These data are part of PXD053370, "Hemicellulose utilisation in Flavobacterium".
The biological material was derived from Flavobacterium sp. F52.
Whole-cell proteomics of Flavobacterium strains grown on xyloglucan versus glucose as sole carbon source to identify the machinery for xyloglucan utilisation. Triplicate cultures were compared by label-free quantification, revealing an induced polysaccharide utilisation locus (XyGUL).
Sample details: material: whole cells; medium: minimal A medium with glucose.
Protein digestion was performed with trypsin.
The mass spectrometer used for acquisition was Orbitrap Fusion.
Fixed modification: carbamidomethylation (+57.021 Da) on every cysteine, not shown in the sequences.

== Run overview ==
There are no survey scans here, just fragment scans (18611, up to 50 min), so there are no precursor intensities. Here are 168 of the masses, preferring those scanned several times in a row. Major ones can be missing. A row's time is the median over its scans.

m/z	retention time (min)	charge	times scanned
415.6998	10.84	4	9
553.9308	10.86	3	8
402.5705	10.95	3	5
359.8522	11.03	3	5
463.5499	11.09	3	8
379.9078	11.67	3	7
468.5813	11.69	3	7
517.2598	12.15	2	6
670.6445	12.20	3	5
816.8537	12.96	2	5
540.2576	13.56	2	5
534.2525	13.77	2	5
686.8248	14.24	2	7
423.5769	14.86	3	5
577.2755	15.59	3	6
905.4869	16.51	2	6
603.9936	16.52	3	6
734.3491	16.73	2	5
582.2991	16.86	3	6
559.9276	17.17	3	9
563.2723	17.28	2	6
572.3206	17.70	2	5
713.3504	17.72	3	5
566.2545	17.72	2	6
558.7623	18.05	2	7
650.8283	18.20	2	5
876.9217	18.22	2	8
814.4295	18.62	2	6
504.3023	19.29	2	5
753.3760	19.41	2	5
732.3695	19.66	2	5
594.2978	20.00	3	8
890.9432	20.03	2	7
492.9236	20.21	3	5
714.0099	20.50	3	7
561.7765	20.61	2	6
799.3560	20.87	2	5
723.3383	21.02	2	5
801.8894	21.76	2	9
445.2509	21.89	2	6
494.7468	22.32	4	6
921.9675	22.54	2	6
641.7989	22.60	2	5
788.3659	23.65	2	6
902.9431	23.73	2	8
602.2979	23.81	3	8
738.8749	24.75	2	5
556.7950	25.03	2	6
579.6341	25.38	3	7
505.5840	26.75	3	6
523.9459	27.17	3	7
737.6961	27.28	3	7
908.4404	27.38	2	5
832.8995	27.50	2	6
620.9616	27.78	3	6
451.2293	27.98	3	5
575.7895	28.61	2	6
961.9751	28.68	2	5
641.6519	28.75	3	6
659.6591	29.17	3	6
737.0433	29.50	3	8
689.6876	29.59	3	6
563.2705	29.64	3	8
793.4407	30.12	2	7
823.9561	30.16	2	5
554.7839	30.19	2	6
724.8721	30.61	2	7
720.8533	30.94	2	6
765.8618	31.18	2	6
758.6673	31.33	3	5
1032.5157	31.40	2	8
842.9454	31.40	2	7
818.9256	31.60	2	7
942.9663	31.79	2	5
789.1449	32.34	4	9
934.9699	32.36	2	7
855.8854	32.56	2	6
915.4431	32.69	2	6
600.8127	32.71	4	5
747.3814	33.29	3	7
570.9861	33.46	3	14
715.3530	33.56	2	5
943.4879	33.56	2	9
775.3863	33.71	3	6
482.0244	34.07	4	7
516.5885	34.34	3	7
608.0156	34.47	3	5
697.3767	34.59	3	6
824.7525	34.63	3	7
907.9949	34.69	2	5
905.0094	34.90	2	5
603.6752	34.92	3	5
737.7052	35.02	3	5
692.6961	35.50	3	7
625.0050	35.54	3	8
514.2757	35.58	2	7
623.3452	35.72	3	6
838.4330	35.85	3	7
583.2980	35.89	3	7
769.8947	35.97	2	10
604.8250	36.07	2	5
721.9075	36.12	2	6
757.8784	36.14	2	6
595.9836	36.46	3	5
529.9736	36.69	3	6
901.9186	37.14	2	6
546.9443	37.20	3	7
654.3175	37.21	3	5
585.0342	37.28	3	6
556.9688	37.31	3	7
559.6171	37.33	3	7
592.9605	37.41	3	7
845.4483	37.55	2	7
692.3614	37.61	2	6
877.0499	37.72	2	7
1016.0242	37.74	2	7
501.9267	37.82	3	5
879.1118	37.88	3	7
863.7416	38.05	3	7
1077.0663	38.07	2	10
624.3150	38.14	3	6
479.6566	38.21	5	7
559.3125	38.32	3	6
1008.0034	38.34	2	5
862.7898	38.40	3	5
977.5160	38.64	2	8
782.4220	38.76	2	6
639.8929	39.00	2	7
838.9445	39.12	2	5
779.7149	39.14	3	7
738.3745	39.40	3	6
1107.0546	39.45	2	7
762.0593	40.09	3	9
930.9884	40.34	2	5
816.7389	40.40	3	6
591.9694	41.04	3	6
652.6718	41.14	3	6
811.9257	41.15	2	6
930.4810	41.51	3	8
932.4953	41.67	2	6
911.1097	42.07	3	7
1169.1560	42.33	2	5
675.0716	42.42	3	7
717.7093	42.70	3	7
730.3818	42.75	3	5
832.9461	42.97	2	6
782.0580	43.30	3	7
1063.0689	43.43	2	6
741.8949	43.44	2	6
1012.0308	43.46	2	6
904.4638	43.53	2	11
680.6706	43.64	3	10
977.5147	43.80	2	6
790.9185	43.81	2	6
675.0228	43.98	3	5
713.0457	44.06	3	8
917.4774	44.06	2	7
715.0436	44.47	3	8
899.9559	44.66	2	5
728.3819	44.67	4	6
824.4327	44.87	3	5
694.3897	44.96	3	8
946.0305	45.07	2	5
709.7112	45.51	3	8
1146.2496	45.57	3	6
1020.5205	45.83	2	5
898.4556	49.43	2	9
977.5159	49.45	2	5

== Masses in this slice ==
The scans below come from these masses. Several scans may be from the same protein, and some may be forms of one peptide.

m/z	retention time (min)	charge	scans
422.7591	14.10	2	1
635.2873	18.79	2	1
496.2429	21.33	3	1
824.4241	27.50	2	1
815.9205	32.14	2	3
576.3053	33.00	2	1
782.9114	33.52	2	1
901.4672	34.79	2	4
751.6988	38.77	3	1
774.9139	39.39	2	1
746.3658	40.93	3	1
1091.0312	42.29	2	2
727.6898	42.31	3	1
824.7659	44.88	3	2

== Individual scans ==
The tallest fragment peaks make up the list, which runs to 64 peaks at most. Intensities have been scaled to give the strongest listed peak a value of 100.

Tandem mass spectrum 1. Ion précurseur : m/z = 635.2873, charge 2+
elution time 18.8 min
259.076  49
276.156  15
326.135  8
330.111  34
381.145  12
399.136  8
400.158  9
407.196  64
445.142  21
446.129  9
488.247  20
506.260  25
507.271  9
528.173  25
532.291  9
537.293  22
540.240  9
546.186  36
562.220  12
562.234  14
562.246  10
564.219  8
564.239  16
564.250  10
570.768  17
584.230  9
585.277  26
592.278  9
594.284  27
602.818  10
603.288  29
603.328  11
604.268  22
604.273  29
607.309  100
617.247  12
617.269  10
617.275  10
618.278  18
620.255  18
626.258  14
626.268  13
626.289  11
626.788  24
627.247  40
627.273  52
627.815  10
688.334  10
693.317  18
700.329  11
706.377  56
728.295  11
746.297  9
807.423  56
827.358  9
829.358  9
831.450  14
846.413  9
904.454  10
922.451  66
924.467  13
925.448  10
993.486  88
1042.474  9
Proposed sequence: EM(+15.99)ADTVTVMEK
Probability correct: 0.99
Runners-up: none
Peak labels:
259.076: b2-H2O
276.156: y2
330.111: b3-H2O
407.196: y3
445.142: b4-H2O
488.247: y4-H2O
506.260: y4
546.186: b5-H2O
562.246: y10-NH3++
570.768: y10++
603.288: p-CH4SO++
607.309: y5
626.289: p-H2O++
706.377: y6
746.297: b7-H2O
807.423: y7
922.451: y8
993.486: y9

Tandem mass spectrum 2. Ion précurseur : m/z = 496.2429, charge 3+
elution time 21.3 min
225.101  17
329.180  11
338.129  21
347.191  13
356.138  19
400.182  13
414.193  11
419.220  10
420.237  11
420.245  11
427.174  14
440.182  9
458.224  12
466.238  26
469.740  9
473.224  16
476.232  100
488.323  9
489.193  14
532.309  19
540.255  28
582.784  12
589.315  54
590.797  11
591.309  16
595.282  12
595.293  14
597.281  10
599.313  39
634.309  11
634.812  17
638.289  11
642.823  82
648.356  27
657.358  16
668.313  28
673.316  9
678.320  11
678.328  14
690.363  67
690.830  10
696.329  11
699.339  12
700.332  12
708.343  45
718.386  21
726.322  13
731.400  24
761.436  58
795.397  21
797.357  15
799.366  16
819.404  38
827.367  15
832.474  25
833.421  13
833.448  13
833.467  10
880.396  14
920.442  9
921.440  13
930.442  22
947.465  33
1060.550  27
Proposed sequence: AMSHIQETIEEAK
Probability correct: 0.99
Runners-up: none
Peak labels:
329.180: y3-H2O
338.129: internal MSH-H2O
347.191: y3
356.138: internal MSH
427.174: b4
458.224: y4-H2O
466.238: internal SHIQ
473.224: internal ETIE
476.232: y4
540.255: b5
589.315: y5
590.797: y10-NH3++
634.309: y11-NH3++
634.812: y11-NH3++ iso1
642.823: y11++
668.313: b6
690.363: y6
699.339: y12-H2O++
708.343: y12++
797.357: b7
819.404: y7
880.396: b8-H2O
930.442: y8-NH3
947.465: y8
1060.550: y9

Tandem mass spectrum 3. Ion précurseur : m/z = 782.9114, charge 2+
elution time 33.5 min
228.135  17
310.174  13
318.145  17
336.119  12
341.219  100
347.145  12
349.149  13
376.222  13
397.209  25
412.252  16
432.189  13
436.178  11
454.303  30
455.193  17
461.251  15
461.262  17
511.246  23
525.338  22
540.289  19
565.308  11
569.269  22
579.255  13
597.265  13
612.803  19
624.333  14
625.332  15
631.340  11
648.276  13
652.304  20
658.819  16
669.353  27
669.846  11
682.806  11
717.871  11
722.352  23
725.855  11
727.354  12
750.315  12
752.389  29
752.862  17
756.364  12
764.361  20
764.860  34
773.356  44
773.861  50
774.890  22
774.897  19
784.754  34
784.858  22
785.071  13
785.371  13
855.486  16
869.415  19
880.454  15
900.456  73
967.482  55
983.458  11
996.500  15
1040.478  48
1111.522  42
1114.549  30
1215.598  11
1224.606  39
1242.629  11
Proposed sequence: NLILAGNFNM(+15.99)TNVK
Probability correct: 0.99
Runners-up: none
Peak labels:
228.135: b2
341.219: b3
454.303: b4
525.338: b5
612.803: y11++
669.353: y12++
722.352: y6
869.415: y7
983.458: y8
1040.478: y9
1111.522: y10
1224.606: y11

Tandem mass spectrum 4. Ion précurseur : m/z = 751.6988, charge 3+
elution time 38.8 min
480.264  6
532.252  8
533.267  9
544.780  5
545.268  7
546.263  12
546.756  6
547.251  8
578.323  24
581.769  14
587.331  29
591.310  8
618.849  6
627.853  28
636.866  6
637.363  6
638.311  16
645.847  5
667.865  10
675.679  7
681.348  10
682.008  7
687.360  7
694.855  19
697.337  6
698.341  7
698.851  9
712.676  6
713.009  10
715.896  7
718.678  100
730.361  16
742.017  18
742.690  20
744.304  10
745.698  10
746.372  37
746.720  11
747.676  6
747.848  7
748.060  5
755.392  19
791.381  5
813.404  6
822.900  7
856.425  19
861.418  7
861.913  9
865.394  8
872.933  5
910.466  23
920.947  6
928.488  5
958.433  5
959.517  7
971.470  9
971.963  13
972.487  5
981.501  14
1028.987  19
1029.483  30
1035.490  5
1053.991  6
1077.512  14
Proposed sequence: VPDTESDLPHALLGM(+15.99)QWAEK
Probability correct: 0.99
Runners-up: none
Peak labels:
533.267: y4
581.769: b11++
638.311: b12++
694.855: b13++
698.851: y12++
718.678: y19+++
730.361: p-CH4SO+++
744.304: b7
745.698: p-H2O+++
755.392: y13++
856.425: y15++
865.394: y7
920.947: y16++
971.470: y17++
971.963: y17++ iso1
1028.987: y18++
1029.483: y18++ iso1
1053.991: b19++
1077.512: y19++

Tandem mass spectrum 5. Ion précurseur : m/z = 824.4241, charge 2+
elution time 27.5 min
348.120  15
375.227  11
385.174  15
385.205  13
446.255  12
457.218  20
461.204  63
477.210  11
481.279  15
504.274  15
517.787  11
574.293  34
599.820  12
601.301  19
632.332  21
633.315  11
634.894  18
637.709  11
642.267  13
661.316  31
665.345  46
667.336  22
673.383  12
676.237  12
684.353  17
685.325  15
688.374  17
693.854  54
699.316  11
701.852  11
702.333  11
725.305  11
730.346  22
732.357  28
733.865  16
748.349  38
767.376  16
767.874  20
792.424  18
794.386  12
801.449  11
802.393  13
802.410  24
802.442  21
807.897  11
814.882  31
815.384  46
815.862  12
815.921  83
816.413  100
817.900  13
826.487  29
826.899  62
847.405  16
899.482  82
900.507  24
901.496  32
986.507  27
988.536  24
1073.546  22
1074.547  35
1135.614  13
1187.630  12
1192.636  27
Proposed sequence: IAEM(+15.99)LSSPEINAEVK at M+1
Probability correct: 0.99
Runners-up: none
Peak labels:
348.120: internal AEM(+15.99)
375.227: y3
385.205: internal LSSP
446.255: y4
461.204: b4
574.293: b5
661.316: b6
667.336: y12++
673.383: y6
684.353: b7-CH4SO
730.346: b7-H2O
748.349: b7
767.376: y14++
767.874: y14++ iso1
802.442: y7
899.482: y8
986.507: y9
1073.546: y10
1074.547: y10 iso1

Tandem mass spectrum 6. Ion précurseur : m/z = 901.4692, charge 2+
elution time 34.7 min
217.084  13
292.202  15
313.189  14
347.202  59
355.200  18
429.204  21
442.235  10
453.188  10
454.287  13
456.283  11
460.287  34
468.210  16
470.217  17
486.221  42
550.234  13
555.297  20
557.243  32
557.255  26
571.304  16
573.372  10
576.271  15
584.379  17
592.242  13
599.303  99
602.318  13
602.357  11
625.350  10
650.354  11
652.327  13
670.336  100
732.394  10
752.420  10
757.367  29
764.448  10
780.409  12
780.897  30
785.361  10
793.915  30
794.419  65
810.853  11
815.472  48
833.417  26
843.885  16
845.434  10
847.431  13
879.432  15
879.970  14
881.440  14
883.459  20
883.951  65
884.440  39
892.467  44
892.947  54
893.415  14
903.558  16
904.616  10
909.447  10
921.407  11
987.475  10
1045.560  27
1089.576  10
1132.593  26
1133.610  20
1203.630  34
Proposed sequence: LQDELASTENQILTAR
Probability correct: 0.99
Runners-up: none
Peak labels:
347.202: y3
456.283: internal QILT
460.287: y4
468.210: b4-H2O
486.221: b4
571.304: a5
573.372: y5
599.303: b5
602.318: y11++
650.354: y12-NH3++
652.327: b6-H2O
670.336: b6
757.367: b7
780.897: y14++
815.472: y7
892.467: p-H2O++
892.947: p-NH3++
1045.560: y9
1132.593: y10
1203.630: y11

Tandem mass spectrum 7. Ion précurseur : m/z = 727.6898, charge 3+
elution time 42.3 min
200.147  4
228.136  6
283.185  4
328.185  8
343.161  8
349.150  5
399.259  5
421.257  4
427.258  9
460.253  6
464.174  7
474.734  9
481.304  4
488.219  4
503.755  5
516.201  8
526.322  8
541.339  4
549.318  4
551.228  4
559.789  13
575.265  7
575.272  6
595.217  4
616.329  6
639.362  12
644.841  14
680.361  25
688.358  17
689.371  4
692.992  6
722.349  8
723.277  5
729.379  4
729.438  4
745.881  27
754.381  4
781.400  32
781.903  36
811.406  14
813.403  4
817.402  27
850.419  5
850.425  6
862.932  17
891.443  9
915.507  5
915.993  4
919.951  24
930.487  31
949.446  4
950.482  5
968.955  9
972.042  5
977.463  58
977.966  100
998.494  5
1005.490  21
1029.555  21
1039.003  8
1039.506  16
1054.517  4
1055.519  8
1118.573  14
Proposed sequence: NLDGGYAMAGLLGHGDAFVFR
Probability correct: 0.99
Runners-up: none
Peak labels:
228.136: b2
343.161: b3
349.150: internal GGYA
421.257: y3
474.734: y8++
559.789: y10++
616.329: y11++
639.362: y5
644.841: y12++
680.361: y13++
745.881: y14++
754.381: y6
781.400: y15++
781.903: y15++ iso1
811.406: y7
862.932: y16++
891.443: y17++
919.951: y18++
968.955: y19-NH3++
977.463: y19++
977.966: y19++ iso1
1005.490: y9
1118.573: y10

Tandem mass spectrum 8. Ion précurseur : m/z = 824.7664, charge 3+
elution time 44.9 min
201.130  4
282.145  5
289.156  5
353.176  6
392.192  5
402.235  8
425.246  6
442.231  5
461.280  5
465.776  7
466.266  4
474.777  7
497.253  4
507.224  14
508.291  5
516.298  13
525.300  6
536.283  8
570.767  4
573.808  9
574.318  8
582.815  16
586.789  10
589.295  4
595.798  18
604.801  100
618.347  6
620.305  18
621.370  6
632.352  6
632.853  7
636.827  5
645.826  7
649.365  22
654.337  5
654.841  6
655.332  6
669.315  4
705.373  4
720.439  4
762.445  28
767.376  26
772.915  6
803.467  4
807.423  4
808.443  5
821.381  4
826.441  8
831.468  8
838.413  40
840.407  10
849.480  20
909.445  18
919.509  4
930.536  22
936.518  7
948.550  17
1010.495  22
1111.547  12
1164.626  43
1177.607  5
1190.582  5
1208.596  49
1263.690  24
Proposed sequence: unidentified
A peptide near this m/z would explain some peaks: DIIGHILSVTDVPTTAAFLDNMK (3+, m/z 824.43): y4 507.224, b5 536.283, y5 620.305, b6 649.365, y6 767.376, y7 838.413, b8 849.480, y8 909.445, b9 948.550, y9 1010.495, y10 1111.547, b11 1164.626, y11 1208.596, b12 1263.690

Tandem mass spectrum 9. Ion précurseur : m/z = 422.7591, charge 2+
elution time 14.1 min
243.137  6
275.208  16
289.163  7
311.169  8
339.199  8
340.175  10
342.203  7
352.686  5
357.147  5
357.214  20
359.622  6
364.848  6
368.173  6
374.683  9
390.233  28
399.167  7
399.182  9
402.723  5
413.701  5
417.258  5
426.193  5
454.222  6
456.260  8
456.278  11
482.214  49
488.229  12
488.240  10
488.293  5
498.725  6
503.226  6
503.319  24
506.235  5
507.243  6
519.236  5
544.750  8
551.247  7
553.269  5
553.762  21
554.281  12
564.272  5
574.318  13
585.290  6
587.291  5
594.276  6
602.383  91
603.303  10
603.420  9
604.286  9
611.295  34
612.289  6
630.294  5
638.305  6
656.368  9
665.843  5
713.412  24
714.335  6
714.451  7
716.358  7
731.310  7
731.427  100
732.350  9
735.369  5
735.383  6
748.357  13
Proposed sequence: IEVLDKK
Probability correct: 0.95
Runners-up: none
Peak labels:
243.137: b2
275.208: y2
342.203: b3
357.214: y6-H2O++
390.233: y3
456.278: internal VLDK
503.319: y4
602.383: y5
713.412: y6-H2O
731.427: y6

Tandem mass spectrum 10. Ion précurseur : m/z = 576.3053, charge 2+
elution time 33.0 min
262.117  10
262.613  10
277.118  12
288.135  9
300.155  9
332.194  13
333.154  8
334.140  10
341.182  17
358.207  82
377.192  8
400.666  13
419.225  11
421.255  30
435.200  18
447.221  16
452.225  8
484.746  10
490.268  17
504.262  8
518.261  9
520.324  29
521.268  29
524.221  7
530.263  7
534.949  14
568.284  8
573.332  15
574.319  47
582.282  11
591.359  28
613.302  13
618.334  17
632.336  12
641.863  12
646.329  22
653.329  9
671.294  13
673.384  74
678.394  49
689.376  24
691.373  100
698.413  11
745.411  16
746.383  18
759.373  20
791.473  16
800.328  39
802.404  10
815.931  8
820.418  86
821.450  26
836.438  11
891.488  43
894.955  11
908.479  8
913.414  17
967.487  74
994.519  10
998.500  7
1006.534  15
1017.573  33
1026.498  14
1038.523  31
Proposed sequence: IAFEGLYPNK
Probability correct: 0.99
Runners-up: none
Peak labels:
300.155: internal EGL
332.194: b3
334.140: internal FEG
341.182: y3-NH3
358.207: y3
447.221: internal FEGL
490.268: a5
518.261: b5
521.268: y4
691.373: y6
802.404: y7-H2O
820.418: y7
967.487: y8
1038.523: y9
Another precursor seems to contribute: SAGTFAQLMAR (2+, m/z 576.79): y3 377.192, y5 618.334, y6 689.376, y7 836.438

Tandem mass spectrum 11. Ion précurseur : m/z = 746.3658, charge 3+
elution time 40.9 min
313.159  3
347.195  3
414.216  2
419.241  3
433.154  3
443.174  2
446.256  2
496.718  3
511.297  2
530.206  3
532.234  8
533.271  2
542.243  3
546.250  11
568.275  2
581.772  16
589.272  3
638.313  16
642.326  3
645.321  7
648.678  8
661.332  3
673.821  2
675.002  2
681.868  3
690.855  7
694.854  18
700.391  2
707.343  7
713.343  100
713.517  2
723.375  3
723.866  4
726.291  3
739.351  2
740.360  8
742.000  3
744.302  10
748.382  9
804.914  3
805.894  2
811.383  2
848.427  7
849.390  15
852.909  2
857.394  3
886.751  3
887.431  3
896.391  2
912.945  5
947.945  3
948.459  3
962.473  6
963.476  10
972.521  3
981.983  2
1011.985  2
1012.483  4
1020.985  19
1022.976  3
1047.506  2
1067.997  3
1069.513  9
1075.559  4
Compared with scan 4, the neutral mass is about 16.00 Da lighter. The peaks in common include that scan's b7, b11++, b12++, b13++ and y4. Moved by the same mass, divided by the ion's charge: that scan's y7 to 849.390, y12++ to 690.855, y15++ to 848.427, y16++ to 912.945, y17++ to 963.476.
Proposed sequence: VPDTESDLPHALLGMQWAEK
Probability correct: 0.99
Runners-up: none
Peak labels:
347.195: y3
419.241: internal LPHA
433.154: internal DTES
443.174: internal PDTE
530.206: internal PDTES
533.271: y4
542.243: b5
546.250: b10++
581.772: b11++
638.313: b12++
642.326: y11++
661.332: y5
690.855: y12++
694.854: b13++
713.343: y19+++
726.291: b7-H2O
740.360: p-H2O+++
744.302: b7
804.914: y14++
848.427: y15++
849.390: y7
852.909: b16++
857.394: b8
912.945: y16++
962.473: y8
963.476: y17++
1011.985: y18-H2O++
1012.483: y18-NH3++
1020.985: y18++
1069.513: y19++
1075.559: y9

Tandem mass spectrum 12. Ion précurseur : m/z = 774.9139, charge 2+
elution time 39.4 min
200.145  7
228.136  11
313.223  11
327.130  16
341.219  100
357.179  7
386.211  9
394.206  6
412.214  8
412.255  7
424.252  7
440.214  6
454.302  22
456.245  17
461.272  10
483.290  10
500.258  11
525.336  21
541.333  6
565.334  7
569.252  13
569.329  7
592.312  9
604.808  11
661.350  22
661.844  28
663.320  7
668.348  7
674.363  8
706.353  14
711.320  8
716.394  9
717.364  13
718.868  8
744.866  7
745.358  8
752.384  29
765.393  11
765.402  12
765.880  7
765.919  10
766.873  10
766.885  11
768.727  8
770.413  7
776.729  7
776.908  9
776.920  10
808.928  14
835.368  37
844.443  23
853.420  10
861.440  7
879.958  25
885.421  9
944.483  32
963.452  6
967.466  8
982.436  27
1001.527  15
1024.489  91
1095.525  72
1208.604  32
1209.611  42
Against scan 3, the neutral mass is about 15.99 Da lighter. The peaks in common include scan 3's b2, b3, b4 and b5. Shifted by that mass: that scan's y6 to 706.353, y7 to 853.420, y8 to 967.466, y9 to 1024.489, y10 to 1095.525.
Proposed sequence: NLILAGNFNMTNVK
Probability correct: 0.99
Runners-up: none
Peak labels:
228.136: b2
313.223: a3
341.219: b3
454.302: b4
461.272: y4
525.336: b5
565.334: b6-NH3
592.312: y5
604.808: y11++
661.350: y12++
706.353: y6
853.420: y7
967.466: y8
1024.489: y9
1095.525: y10
1208.604: y11
1209.611: y11 iso1

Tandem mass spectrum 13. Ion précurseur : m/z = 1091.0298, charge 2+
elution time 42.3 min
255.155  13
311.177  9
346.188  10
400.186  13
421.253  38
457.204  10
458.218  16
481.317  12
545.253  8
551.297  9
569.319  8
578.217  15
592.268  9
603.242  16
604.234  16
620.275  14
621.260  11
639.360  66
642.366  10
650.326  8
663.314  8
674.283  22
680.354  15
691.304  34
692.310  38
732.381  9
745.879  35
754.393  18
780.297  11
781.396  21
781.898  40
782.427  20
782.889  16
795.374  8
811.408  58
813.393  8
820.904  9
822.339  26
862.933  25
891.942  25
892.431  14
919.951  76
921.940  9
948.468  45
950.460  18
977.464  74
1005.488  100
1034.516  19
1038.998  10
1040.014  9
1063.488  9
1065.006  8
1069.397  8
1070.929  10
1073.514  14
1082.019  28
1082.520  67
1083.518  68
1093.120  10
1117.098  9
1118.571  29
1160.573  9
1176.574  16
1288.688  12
The same neutral mass as scan 7, at another charge and at about the same time. The peaks in common include that scan's y9, y10, y13++, y14++, y15++, y16++, y18++ and y19++.
Proposed sequence: NLDGGYAMAGLLGHGDAFVFR
Probability correct: 0.99
Runners-up: none
Peak labels:
400.186: b4
421.253: y3
457.204: b5
551.297: y4-NH3
592.268: a6
603.242: b6-NH3
620.275: b6
639.360: y5
674.283: b7-NH3
680.354: y13++
691.304: b7
745.879: y14++
754.393: y6
781.396: y15++
811.408: y7
822.339: b8
862.933: y16++
919.951: y18++
921.940: b19-NH3++
948.468: y8
977.464: y19++
1005.488: y9
1063.488: b11
1082.019: p-H2O++
1082.520: p-NH3++
1118.571: y10
1176.574: b12
1288.688: y12

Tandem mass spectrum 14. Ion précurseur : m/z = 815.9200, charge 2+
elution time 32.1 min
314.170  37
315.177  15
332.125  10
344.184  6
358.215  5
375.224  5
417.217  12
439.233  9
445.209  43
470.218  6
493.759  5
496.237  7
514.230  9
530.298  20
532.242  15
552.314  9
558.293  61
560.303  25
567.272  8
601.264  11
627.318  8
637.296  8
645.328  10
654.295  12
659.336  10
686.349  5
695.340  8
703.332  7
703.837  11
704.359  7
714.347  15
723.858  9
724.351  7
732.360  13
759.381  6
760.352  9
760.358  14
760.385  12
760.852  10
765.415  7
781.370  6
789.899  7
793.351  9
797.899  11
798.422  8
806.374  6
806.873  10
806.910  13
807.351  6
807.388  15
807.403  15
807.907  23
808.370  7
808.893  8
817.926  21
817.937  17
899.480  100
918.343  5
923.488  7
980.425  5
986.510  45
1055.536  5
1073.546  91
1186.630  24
Proposed sequence: IAEMLSSPEINAEVK
Probability correct: 0.99
Runners-up: none
Peak labels:
314.170: b3
332.125: internal AEM
375.224: y3
417.217: a4
445.209: b4
493.759: y9++
530.298: a5
558.293: b5
560.303: y5
627.318: b6-H2O
645.328: b6
659.336: y12++
704.359: a7
714.347: b7-H2O
723.858: y13++
732.360: b7
759.381: y14++
806.910: p-H2O++
807.403: p-NH3++
807.907: p-NH3++ iso1
899.480: y8
986.510: y9
1055.536: y10-H2O
1073.546: y10
1186.630: y11

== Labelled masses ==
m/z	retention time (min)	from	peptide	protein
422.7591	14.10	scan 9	IEVLDKK	rny
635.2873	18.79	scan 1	EM(+15.99)ADTVTVMEK	Amidophosphoribosyltransferase (A0A444W2H1)
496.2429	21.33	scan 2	AMSHIQETIEEAK	rny
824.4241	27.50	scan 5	IAEM(+15.99)LSSPEINAEVK at M+1	Amidophosphoribosyltransferase (A0A444W2H1)
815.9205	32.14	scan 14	IAEMLSSPEINAEVK	Amidophosphoribosyltransferase (A0A444W2H1)
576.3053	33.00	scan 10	IAFEGLYPNK	META domain protein (A0AAC9D4K7)
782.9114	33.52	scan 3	NLILAGNFNM(+15.99)TNVK	Amidophosphoribosyltransferase (A0A444W2H1)
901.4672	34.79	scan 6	LQDELASTENQILTAR	LemA family protein (A0A444W1I9)
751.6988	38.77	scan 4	VPDTESDLPHALLGM(+15.99)QWAEK	rny
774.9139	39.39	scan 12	NLILAGNFNMTNVK	Amidophosphoribosyltransferase (A0A444W2H1)
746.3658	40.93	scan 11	VPDTESDLPHALLGMQWAEK	rny
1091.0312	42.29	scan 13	NLDGGYAMAGLLGHGDAFVFR	Amidophosphoribosyltransferase (A0A444W2H1)
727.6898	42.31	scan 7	NLDGGYAMAGLLGHGDAFVFR	Amidophosphoribosyltransferase (A0A444W2H1)
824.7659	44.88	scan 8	not assigned	-

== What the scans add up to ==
- Scans 1, 3, 5, 7, 12, 13 and 14: 4 peptides of Amidophosphoribosyltransferase (NU08_0730, A0A444W2H1, Flavobacterium anhuiense). These scans cover residues 148-161, 176-186, 232-252 and 567-581 of its 632 residues.
- Scans 2, 4, 9 and 11: 3 peptides of Ribonuclease Y (rny, A0A444VW74, Flavobacterium anhuiense). These scans cover residues 122-128, 170-182 and 372-391 of its 519 residues.